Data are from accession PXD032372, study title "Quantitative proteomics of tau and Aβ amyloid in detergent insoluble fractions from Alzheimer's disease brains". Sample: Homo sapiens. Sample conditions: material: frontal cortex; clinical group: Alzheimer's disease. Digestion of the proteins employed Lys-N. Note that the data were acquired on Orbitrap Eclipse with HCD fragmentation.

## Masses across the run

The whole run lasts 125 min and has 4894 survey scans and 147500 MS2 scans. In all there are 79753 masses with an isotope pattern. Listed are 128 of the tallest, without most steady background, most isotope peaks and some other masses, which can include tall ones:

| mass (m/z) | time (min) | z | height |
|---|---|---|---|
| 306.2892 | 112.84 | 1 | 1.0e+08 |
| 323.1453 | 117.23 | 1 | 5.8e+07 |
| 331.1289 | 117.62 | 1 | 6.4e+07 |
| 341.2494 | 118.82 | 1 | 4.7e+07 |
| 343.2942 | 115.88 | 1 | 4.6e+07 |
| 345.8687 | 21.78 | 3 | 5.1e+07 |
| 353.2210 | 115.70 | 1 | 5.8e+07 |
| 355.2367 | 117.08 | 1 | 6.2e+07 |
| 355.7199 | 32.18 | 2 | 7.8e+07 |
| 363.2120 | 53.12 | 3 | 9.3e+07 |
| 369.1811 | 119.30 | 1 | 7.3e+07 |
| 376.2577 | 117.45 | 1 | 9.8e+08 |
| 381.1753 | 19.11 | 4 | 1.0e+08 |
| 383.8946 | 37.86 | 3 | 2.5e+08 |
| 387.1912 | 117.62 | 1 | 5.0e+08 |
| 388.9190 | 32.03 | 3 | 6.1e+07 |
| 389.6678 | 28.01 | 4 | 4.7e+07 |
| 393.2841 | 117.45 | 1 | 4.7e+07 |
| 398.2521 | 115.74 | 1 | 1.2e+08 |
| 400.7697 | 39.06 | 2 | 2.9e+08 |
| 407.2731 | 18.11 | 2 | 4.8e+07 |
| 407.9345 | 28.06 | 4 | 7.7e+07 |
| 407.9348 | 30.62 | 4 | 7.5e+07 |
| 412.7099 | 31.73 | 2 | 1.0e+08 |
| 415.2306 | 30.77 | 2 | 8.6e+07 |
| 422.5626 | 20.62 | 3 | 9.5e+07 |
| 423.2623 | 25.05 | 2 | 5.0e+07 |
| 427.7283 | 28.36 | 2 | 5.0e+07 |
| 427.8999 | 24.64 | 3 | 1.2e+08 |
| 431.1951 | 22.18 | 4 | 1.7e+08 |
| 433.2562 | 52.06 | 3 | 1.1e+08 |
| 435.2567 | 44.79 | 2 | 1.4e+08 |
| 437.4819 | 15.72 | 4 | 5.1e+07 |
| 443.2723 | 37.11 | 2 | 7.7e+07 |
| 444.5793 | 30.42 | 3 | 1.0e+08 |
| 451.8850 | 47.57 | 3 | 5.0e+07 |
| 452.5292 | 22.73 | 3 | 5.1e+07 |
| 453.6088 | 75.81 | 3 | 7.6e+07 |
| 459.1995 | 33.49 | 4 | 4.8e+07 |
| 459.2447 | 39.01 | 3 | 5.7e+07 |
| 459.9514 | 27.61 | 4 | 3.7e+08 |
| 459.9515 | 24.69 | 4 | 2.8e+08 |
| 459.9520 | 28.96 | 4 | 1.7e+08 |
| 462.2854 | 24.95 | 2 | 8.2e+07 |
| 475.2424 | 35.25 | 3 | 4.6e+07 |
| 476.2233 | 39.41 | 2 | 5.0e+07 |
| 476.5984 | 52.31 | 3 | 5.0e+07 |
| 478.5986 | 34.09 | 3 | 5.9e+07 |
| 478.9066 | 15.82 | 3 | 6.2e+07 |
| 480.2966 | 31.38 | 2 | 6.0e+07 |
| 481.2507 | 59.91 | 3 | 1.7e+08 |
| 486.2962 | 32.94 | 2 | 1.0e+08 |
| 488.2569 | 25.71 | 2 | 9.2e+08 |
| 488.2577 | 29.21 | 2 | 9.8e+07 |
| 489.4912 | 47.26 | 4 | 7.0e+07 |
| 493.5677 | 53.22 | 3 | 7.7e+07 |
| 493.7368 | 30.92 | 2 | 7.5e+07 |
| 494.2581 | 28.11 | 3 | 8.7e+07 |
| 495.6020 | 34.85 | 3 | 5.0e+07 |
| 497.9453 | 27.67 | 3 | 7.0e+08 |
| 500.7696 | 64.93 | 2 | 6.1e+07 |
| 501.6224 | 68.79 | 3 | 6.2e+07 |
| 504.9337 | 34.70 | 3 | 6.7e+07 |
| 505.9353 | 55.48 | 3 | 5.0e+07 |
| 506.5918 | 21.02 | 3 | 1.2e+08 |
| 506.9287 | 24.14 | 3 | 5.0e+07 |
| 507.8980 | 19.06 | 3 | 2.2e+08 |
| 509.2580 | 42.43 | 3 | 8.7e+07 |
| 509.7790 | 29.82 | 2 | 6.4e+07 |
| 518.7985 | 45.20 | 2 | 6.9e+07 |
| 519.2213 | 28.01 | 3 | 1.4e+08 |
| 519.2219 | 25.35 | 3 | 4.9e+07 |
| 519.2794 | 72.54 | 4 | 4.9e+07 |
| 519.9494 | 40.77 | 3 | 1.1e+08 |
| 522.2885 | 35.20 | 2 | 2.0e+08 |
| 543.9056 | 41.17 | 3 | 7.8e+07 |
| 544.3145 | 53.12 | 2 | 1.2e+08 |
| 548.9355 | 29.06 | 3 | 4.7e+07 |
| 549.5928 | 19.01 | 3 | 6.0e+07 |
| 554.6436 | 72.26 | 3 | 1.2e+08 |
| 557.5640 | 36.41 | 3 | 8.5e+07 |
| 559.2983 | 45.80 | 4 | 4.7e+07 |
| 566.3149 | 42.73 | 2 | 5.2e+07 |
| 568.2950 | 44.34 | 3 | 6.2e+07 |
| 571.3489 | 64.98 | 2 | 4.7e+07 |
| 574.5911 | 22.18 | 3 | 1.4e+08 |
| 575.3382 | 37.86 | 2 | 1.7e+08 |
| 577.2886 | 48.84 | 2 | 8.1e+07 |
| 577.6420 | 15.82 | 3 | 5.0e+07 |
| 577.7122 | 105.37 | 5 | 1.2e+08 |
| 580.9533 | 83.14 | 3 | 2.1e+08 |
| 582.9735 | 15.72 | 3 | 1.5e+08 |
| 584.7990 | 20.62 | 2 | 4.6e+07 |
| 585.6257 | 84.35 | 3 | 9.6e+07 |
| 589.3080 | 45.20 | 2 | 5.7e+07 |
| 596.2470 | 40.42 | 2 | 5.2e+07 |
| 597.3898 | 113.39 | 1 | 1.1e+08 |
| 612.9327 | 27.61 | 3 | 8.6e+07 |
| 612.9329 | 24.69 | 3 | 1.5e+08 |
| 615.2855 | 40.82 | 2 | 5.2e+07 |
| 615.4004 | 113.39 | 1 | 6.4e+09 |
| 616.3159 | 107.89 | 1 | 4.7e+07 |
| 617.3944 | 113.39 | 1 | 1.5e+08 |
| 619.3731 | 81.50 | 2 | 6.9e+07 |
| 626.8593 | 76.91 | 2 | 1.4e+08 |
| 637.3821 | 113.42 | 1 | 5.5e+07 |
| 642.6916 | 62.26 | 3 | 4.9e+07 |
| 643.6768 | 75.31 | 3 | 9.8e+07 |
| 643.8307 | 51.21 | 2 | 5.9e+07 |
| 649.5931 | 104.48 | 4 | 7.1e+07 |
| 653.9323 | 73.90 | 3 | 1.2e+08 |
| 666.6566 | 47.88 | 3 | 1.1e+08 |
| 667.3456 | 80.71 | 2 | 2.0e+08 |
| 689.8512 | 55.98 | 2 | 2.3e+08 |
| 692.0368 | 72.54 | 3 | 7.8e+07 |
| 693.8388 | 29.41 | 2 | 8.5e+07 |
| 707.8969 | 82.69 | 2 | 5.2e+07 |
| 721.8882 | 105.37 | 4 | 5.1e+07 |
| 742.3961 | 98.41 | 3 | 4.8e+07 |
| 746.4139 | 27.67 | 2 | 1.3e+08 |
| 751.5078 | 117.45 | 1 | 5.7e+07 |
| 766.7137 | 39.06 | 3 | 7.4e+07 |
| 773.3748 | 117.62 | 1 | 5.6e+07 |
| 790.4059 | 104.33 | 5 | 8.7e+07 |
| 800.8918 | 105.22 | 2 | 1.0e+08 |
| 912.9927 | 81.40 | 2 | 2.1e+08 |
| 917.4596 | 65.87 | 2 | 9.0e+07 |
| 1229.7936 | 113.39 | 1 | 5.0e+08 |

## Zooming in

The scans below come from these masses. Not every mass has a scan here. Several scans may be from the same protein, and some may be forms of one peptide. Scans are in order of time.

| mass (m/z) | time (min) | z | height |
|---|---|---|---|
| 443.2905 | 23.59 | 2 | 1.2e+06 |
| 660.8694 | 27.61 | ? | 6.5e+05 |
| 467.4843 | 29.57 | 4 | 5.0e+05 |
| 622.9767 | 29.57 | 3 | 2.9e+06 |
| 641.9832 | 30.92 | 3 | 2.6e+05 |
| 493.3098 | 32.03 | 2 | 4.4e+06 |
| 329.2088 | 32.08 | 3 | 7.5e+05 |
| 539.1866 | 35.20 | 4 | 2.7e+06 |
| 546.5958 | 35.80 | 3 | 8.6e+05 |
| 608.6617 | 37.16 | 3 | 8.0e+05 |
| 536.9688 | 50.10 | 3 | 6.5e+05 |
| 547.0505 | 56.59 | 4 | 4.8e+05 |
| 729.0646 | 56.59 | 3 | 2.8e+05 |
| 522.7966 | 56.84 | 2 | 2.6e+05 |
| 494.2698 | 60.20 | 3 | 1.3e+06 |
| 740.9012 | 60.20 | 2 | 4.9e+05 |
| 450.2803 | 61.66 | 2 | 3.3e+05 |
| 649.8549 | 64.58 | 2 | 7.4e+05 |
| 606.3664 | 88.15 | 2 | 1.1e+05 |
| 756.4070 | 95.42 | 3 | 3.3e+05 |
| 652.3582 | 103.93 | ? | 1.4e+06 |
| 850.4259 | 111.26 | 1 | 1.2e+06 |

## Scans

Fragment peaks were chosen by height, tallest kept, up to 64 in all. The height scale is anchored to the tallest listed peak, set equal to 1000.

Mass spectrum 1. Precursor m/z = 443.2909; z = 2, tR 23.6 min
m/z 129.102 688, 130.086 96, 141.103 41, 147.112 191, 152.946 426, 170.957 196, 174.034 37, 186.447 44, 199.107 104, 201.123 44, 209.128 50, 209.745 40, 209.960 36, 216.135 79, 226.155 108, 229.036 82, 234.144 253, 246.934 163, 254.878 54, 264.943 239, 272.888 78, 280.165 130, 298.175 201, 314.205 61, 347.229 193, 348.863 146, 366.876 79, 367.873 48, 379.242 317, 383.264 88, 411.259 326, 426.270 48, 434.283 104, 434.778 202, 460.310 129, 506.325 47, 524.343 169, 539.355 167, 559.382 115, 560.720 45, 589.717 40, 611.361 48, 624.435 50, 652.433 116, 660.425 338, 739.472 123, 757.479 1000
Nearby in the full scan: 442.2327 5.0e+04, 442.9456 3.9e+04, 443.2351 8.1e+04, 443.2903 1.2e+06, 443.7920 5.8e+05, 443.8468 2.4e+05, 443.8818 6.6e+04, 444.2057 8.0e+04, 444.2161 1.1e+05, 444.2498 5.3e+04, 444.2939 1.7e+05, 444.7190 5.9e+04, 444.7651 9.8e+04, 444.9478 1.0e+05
Peak assignments: 147.112 [y1], 234.144 [y2], 347.229 [y3], 460.310 [y4], 559.382 [y5], 660.425 [y6], 757.479 [y7], 379.242 [y7²⁺], 226.155 [b2], 426.270 [b4], 539.355 [b5], 652.433 [b6], 739.472 [b7], 129.102 [y1-H2O], 130.086 [y1-NH3], 216.135 [y2-H2O], 209.128 [b2-NH3], 434.283 [precursor-H2O²⁺], 434.778 [precursor-NH3²⁺], 199.107 [internal PT], 201.123 [internal TV], 280.165 [internal PTV-H2O], 298.175 [internal PTV], 314.205 [internal TVI], 411.259 [internal PTVI], 524.343 [internal PTVII]
Sequence: KPTVIISK, almost certain
From: Myelin P2 protein (PMP2, P02689)

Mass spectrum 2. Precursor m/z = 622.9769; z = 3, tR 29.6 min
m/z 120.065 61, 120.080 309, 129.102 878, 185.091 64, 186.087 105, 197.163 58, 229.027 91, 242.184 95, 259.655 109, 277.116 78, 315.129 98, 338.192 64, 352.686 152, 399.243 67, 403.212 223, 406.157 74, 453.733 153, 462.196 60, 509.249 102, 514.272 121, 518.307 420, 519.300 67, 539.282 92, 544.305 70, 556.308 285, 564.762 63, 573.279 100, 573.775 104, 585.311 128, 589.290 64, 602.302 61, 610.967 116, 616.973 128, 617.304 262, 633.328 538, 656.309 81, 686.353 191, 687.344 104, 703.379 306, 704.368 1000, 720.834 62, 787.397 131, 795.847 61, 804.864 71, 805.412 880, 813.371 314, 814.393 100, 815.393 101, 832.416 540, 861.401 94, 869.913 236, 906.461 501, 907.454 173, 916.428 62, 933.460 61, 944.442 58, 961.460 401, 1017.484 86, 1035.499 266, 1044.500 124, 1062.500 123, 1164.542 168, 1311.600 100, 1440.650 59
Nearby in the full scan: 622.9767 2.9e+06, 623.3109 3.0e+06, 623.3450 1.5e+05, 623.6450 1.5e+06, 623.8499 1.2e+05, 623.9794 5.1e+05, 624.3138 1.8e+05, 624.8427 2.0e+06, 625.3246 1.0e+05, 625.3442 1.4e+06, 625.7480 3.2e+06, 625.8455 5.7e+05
Peak assignments: 120.065 [y1], 518.307 [y4], 259.655 [y4²⁺], 633.328 [y5], 704.368 [y6], 352.686 [y6²⁺], 805.412 [y7], 403.212 [y7²⁺], 906.461 [y8], 453.733 [y8²⁺], 1035.499 [y9], 1164.542 [y10], 1311.600 [y11], 656.309 [y11²⁺], 1440.650 [y12], 720.834 [y12²⁺], 813.371 [y14²⁺], 869.913 [y15²⁺], 242.184 [b2], 556.308 [b5], 703.379 [b6], 832.416 [b7], 961.460 [b8], 1062.500 [b9], 687.344 [y6-NH3], 787.397 [y7-H2O], 1017.484 [y9-H2O], 509.249 [y9-H2O²⁺], 804.864 [y14-NH3²⁺], 861.401 [y15-NH3²⁺], 539.282 [b5-NH3], 686.353 [b6-NH3], 815.393 [b7-NH3], 944.442 [b8-NH3], 1044.500 [b9-H2O], 573.279 [b10-H2O²⁺], 573.775 [b10-NH3²⁺], 933.460 [a8], 616.973 [precursor-H2O³⁺], 617.304 [precursor-NH3³⁺], 186.087 [internal GQ], 277.116 [internal EF], 315.129 [internal GQE], 399.243 [internal NRK], 406.157 [internal EFE], 462.196 [internal GQEF], 514.272 [internal DNRK], 120.080 [imm(F)]
Sequence: KLGQEFEETTADNRKT, almost certain
From: Myelin P2 protein (PMP2, P02689)

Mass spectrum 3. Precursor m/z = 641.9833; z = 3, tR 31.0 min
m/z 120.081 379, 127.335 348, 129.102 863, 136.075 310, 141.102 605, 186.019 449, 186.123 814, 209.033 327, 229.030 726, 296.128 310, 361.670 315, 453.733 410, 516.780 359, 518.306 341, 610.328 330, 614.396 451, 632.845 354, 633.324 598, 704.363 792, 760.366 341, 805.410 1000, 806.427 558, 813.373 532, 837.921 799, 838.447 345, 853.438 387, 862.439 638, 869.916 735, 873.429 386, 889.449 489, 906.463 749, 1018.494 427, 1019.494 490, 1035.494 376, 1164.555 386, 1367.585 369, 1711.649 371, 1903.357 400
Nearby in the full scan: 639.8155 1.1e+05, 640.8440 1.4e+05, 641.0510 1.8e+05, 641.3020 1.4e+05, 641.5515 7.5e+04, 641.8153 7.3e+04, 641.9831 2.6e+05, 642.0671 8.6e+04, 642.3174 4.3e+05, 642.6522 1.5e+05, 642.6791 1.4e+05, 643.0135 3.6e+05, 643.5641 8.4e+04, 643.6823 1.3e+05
Compared with scan 2, this peptide measures about 57.02 Da heavier. The peaks in common include that scan's y6, y7, y8, y8²⁺, y9, y10, y14²⁺ and y15²⁺. Moved by the same mass: that scan's b7 to 889.449, b8 to 1018.494.
Peak assignments: 518.306 [y4], 633.324 [y5], 704.363 [y6], 805.410 [y7], 906.463 [y8], 453.733 [y8²⁺], 1035.494 [y9], 1164.555 [y10], 813.373 [y14²⁺], 869.916 [y15²⁺], 186.123 [b1], 889.449 [b7], 1018.494 [b8], 141.102 [b2-H2O²⁺], 120.081 [imm(F)], 1019.494 [b8 13C]
Sequence: [Carbamidomethyl]-KLGQEFEETTADNRKT, about even; K[Carbamidomethyl]LGQEFEETTADNRKT, less likely
These differ only in where the modification sits.
From: Myelin P2 protein (PMP2, P02689)

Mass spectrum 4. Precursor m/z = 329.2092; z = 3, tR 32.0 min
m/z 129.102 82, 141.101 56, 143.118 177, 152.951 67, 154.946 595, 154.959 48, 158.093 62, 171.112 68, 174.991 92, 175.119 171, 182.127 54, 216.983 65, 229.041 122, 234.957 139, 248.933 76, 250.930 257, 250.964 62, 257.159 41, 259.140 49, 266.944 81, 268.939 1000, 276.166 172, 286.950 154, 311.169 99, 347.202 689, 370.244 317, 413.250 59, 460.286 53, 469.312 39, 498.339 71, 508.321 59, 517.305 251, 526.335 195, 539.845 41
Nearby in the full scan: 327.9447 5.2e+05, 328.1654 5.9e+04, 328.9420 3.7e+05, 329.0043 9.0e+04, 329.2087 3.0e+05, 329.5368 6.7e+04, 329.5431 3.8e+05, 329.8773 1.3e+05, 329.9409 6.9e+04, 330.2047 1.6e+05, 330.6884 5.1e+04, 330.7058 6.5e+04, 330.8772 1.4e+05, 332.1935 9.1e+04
Peak assignments: 175.119 [y1], 276.166 [y2], 347.202 [y3], 460.286 [y4], 517.305 [y5], 370.244 [b4], 469.312 [b5], 526.335 [b6], 158.093 [y1-NH3], 259.140 [y2-NH3], 182.127 [b2-H2O], 508.321 [b6-H2O], 498.339 [a6]
Sequence: KALGVGLATR, almost certain
From: Myelin P2 protein (PMP2, P02689)

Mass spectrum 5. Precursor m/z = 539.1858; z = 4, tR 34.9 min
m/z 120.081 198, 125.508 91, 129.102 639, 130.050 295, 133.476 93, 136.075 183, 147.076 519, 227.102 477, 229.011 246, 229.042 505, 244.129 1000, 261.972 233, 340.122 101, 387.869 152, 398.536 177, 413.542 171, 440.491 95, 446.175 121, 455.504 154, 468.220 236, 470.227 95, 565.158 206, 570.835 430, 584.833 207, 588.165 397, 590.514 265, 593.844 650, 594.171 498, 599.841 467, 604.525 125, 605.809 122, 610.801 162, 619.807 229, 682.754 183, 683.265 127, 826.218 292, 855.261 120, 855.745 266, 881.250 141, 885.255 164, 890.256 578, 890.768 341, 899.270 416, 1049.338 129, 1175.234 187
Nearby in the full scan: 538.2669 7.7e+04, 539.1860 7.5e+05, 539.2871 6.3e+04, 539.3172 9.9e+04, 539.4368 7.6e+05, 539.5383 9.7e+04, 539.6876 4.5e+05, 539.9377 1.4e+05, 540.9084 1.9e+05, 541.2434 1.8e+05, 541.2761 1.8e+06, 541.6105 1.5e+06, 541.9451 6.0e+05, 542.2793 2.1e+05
Peak assignments: none made
Sequence: unidentified

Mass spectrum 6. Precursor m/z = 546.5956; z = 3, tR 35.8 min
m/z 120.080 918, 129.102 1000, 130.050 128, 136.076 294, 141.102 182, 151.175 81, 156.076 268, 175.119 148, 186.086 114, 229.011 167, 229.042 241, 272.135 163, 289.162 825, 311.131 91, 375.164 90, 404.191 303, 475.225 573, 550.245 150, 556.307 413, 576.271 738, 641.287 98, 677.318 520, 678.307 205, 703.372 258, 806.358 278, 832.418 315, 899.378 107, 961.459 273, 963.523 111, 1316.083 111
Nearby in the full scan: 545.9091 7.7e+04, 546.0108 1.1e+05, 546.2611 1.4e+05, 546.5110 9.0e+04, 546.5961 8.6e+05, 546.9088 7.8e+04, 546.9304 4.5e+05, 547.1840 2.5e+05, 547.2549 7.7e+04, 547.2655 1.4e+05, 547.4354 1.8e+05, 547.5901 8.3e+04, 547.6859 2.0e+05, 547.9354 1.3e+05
Relative to scan 2, this peptide measures about 229.14 Da lighter. The peaks in common include that scan's b5, b6, b7 and b8. Moved by the same mass: that scan's y4 to 289.162 (y2 here), y5 to 404.191 (y3 here), y6 to 475.225 (y4 here), y7 to 576.271 (y5 here), y8 to 677.318 (y6 here).
Peak assignments: 175.119 [y1], 289.162 [y2], 404.191 [y3], 475.225 [y4], 576.271 [y5], 677.318 [y6], 806.358 [y7], 556.307 [b5], 703.372 [b6], 832.418 [b7], 961.459 [b8], 272.135 [y2-NH3], 141.102 [b3-H2O²⁺], 186.086 [internal GQ], 120.080 [imm(F)]
Sequence: KLGQEFEETTADNR, almost certain
From: Myelin P2 protein (PMP2, P02689)

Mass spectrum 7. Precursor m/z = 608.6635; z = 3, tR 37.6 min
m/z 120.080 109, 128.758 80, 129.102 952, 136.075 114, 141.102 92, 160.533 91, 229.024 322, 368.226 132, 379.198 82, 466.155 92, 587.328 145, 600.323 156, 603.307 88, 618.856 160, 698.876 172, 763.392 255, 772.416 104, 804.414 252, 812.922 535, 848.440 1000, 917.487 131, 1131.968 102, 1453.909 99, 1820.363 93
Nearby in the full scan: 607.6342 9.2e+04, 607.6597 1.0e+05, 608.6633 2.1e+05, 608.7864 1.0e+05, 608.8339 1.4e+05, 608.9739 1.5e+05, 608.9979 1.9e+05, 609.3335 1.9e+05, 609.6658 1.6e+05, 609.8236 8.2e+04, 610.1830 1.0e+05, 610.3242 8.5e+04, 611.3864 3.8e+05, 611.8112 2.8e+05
Peak assignments: 618.856 [y11²⁺], 698.876 [y12²⁺], 763.392 [y13²⁺], 812.922 [y14²⁺], 848.440 [y15²⁺], 772.416 [y7-NH3], 804.414 [y14-NH3²⁺], 141.102 [b3-H2O²⁺]
Sequence: KAVEC[Carbamidomethyl]PPPRTTARLLD, highly likely
From: Lysine--tRNA ligase (KARS1, Q15046)

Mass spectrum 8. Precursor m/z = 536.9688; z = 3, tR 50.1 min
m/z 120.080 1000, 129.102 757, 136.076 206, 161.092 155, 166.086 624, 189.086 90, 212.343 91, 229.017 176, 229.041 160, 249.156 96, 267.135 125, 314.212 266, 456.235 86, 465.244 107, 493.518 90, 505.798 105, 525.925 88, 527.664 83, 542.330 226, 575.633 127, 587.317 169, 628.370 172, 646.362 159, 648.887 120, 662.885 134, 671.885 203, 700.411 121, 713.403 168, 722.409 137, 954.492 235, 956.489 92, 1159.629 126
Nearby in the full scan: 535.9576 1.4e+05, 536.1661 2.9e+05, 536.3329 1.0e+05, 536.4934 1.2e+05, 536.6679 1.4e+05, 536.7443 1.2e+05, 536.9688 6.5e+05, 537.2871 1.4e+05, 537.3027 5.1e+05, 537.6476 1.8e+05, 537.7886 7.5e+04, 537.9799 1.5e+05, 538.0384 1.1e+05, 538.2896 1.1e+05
Peak assignments: 166.086 [y1], 267.135 [y2], 954.492 [y8], 129.102 [b2²⁺], 542.330 [b5], 628.370 [b11²⁺], 671.885 [b12²⁺], 722.409 [b13²⁺], 662.885 [b12-H2O²⁺], 713.403 [b13-H2O²⁺], 161.092 [internal ST-CO], 189.086 [internal ST], 120.080 [imm(F)]
Sequence: KKGDIITIRTESTF, almost certain
From: Myelin P2 protein (PMP2, P02689)

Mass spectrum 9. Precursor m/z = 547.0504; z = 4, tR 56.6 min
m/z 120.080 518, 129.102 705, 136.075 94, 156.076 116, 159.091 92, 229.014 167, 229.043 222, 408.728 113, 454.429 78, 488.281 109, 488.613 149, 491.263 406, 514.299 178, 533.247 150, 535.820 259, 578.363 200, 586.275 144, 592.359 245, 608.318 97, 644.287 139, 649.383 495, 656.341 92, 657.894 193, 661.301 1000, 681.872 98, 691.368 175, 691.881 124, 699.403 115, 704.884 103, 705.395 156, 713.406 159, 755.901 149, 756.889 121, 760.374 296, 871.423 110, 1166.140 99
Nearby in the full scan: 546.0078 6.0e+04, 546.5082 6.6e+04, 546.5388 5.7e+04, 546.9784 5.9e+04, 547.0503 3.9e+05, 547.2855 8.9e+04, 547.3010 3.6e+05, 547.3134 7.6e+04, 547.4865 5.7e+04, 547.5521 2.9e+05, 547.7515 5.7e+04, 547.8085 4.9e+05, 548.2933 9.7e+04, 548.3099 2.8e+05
Peak assignments: 533.247 [y4], 661.301 [y5], 760.374 [y6], 535.820 [b10²⁺], 592.359 [b11²⁺], 649.383 [b12²⁺], 713.406 [b13²⁺], 586.275 [internal QRWD], 159.091 [imm(W)]
Sequence: KSIVTLQRGSLNQVQRWDG, highly likely
From: Myelin P2 protein (PMP2, P02689)

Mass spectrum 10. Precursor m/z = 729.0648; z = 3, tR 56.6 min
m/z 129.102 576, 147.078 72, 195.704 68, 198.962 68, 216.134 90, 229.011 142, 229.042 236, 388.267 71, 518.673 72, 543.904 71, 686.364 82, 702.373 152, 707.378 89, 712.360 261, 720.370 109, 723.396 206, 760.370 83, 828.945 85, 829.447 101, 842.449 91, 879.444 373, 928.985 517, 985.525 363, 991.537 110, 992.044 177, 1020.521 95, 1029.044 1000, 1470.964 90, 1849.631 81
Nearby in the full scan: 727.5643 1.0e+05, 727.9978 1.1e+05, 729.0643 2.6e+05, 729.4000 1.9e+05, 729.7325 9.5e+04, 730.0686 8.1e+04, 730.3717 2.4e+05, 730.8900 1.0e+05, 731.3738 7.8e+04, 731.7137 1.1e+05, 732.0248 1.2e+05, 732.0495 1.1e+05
Peak assignments: 760.370 [y6], 879.444 [y15²⁺], 928.985 [y16²⁺], 985.525 [y17²⁺], 1029.044 [y18²⁺], 686.364 [y18³⁺], 216.134 [b2], 1020.521 [y18-NH3²⁺], 723.396 [precursor-NH3³⁺]
Sequence: KSIVTLQRGSLNQVQRWDG, highly likely
From: Myelin P2 protein (PMP2, P02689)

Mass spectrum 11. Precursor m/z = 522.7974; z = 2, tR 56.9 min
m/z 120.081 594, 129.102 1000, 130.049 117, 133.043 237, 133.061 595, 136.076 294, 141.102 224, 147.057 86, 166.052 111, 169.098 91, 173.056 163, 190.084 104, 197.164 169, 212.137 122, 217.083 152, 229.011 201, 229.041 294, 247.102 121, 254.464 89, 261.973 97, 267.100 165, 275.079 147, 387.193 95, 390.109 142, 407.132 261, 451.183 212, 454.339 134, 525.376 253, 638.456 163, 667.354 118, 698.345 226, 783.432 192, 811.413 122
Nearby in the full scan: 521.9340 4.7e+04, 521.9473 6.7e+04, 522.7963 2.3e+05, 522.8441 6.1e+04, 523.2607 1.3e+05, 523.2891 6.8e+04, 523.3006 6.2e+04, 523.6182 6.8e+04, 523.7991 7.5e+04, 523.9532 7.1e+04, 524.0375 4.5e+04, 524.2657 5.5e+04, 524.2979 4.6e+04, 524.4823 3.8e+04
Peak assignments: 133.061 [y1], 190.084 [y2], 247.102 [y3], 407.132 [y4], 454.339 [b4], 525.376 [b5], 638.456 [b6], 173.056 [y2-NH3], 390.109 [y4-NH3], 275.079 [internal C[Carbamidomethyl]GG], 133.043 [imm(C(cam))]
Sequence: KILVALC[Carbamidomethyl]GGN, almost certain
From: Annexin A1 (ANXA1, P04083)

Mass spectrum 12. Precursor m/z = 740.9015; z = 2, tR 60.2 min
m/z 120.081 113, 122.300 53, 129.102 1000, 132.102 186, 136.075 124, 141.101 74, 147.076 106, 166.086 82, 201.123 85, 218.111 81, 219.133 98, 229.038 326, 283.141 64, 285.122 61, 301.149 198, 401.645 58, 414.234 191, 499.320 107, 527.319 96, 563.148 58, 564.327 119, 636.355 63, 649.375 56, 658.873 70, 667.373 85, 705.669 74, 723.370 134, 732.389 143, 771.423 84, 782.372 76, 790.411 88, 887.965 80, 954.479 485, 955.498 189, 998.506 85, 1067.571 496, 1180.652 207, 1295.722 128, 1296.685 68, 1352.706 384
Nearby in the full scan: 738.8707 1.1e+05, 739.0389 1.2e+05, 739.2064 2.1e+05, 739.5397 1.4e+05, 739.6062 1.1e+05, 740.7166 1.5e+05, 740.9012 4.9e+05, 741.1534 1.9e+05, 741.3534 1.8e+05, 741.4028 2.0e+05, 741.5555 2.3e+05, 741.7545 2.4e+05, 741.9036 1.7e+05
Against scan 8, the neutral mass is about 128.10 Da lighter. The peaks in common include scan 8's y1 and y8. Moved by the same mass, divided by the ion's charge: scan 8's b5 to 414.234 (b4 here), b11²⁺ to 564.327 (b10²⁺ here).
Peak assignments: 166.086 [y1], 954.479 [y8], 1067.571 [y9], 1180.652 [y10], 1352.706 [y12], 301.149 [b3], 414.234 [b4], 527.319 [b5], 564.327 [b10²⁺], 283.141 [b3-H2O], 499.320 [a5], 732.389 [precursor-NH3²⁺], 120.081 [imm(F)]
Sequence: KGDIITIRTESTF, almost certain
From: Myelin P2 protein (PMP2, P02689)

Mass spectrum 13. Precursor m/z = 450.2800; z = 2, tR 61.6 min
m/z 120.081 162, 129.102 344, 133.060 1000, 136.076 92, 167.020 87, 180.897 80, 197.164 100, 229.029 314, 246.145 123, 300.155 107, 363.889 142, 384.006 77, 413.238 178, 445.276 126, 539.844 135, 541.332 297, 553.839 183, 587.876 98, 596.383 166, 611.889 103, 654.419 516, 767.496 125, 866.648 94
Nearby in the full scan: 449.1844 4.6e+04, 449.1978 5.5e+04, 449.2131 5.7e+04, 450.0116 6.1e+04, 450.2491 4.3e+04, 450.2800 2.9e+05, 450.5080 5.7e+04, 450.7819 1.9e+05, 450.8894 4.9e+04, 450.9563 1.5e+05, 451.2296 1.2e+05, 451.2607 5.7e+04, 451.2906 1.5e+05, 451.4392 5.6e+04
Peak assignments: 133.060 [y1], 246.145 [y2], 541.332 [b5], 654.419 [b6], 767.496 [b7], 300.155 [internal AVE], 413.238 [internal LAVE]
Sequence: KLAVEILN, highly likely
From: Interferon-induced, double-stranded RNA-activated protein kinase (EIF2AK2, P19525)

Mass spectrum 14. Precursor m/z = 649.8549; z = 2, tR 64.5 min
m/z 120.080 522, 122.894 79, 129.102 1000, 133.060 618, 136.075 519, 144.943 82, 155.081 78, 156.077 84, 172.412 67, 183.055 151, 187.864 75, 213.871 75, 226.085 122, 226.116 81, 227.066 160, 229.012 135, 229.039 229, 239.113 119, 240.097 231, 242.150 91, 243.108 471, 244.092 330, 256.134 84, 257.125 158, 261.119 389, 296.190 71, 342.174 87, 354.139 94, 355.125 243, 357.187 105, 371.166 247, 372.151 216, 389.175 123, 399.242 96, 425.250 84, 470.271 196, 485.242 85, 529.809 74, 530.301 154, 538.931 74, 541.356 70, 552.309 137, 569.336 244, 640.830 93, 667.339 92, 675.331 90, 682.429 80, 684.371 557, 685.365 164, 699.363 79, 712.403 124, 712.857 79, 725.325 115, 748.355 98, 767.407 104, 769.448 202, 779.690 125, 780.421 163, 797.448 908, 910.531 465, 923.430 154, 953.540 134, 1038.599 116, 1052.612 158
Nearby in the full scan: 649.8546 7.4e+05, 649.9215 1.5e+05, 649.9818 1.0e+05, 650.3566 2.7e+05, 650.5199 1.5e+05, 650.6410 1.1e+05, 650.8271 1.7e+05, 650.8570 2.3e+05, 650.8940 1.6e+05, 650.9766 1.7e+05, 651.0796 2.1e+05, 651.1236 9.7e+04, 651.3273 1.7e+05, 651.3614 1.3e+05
Peak assignments: 133.060 [y1], 261.119 [y2], 389.175 [y3], 357.187 [b3], 470.271 [b4], 569.336 [b5], 684.371 [b6], 797.448 [b7], 910.531 [b8], 1038.599 [b9], 243.108 [y2-H2O], 244.092 [y2-NH3], 371.166 [y3-H2O], 372.151 [y3-NH3], 226.116 [b2-NH3], 552.309 [b5-NH3], 667.339 [b6-NH3], 780.421 [b7-NH3], 342.174 [internal NNL]
Sequence: KNNLVDIIQQN, almost certain
From: Dual specificity calcium/calmodulin-dependent 3',5'-cyclic nucleotide phosphodiesterase 1A (PDE1A, P54750)

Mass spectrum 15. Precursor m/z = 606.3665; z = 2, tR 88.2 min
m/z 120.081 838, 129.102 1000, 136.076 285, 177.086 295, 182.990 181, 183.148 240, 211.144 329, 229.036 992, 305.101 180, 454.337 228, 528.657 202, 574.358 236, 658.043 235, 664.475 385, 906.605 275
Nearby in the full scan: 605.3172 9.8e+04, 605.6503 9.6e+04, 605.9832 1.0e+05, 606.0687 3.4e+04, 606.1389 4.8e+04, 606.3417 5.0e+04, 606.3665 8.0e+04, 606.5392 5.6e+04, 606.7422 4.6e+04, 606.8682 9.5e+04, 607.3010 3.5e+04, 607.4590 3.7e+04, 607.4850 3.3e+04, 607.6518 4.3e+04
Peak assignments: 177.086 [y2], 454.337 [b4], 664.475 [b6], 906.605 [b8]
Sequence: KIVIPLIEEAS, highly likely
From: Dual specificity calcium/calmodulin-dependent 3',5'-cyclic nucleotide phosphodiesterase 1A (PDE1A, P54750)

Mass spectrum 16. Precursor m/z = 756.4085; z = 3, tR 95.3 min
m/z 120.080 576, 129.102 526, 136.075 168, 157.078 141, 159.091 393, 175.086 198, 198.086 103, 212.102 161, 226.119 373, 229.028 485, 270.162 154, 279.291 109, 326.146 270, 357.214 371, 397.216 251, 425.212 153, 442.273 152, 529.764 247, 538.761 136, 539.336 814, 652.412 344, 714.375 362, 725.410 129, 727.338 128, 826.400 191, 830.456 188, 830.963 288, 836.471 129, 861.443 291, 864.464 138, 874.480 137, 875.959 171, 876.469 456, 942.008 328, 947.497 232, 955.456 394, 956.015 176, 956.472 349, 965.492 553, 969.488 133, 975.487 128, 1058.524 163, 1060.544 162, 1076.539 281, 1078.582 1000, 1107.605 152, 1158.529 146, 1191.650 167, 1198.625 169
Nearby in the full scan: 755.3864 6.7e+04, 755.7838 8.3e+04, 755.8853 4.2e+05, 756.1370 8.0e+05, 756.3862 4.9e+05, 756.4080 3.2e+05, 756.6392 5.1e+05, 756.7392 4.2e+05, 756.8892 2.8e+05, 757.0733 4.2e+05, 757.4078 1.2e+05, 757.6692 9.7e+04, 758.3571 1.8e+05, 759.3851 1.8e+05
Peak assignments: 357.214 [y3], 864.464 [y7], 965.492 [y8], 1078.582 [y9], 1191.650 [y10], 714.375 [b7], 861.443 [b8], 975.487 [b9], 1076.539 [b10], 538.761 [b10²⁺], 830.963 [b15²⁺], 874.480 [b16²⁺], 956.015 [b17²⁺], 947.497 [y8-H2O], 1058.524 [b10-H2O], 529.764 [b10-H2O²⁺], 226.119 [internal PQ], 120.080 [imm(F)], 136.075 [imm(Y)]
Sequence: KGTDVNVFNTILTTRSYPQL, highly likely
From: Annexin A1 (ANXA1, P04083)

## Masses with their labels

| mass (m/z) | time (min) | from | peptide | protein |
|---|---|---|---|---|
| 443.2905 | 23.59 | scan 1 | KPTVIISK | PMP2 |
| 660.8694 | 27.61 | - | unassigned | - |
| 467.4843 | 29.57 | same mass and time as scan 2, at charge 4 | KLGQEFEETTADNRKT | PMP2 |
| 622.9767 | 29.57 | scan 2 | KLGQEFEETTADNRKT | PMP2 |
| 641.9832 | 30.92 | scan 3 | [Carbamidomethyl]-KLGQEFEETTADNRKT (site uncertain) | PMP2 |
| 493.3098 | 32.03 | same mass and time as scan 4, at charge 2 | KALGVGLATR | PMP2 |
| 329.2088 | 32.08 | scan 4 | KALGVGLATR | PMP2 |
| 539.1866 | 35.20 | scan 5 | unassigned | - |
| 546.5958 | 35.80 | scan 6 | KLGQEFEETTADNR | PMP2 |
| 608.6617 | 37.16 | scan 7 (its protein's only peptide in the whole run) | KAVEC[Carbamidomethyl]PPPRTTARLLD | KARS1 (rests on one peptide) |
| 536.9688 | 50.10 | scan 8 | KKGDIITIRTESTF | PMP2 |
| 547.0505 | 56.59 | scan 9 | KSIVTLQRGSLNQVQRWDG | PMP2 |
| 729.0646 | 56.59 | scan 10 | KSIVTLQRGSLNQVQRWDG | PMP2 |
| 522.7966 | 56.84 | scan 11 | KILVALC[Carbamidomethyl]GGN | ANXA1 |
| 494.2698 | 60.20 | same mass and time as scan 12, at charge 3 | KGDIITIRTESTF | PMP2 |
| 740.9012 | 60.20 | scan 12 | KGDIITIRTESTF | PMP2 |
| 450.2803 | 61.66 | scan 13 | KLAVEILN | EIF2AK2 |
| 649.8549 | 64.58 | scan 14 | KNNLVDIIQQN | PDE1A |
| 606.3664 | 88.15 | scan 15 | KIVIPLIEEAS | PDE1A |
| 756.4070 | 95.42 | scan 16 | KGTDVNVFNTILTTRSYPQL | ANXA1 |
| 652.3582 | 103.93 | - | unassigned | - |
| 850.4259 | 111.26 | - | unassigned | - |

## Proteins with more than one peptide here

- Scans 1, 2, 3, 4, 6, 8, 9, 10 and 12: 7 peptides of Myelin P2 protein (PMP2, P02689). These scans cover residues 22-31, 38-58 and 66-100 of its 132 residues.
- Scans 11 and 16: 2 peptides of Annexin A1 (ANXA1, P04083). These scans cover residues 214-233 and 337-346 of its 346 residues.
- Scans 14 and 15: 2 peptides of Dual specificity calcium/calmodulin-dependent 3',5'-cyclic nucleotide phosphodiesterase 1A (PDE1A, P54750). These scans cover residues 438-448 and 501-511 of its 535 residues.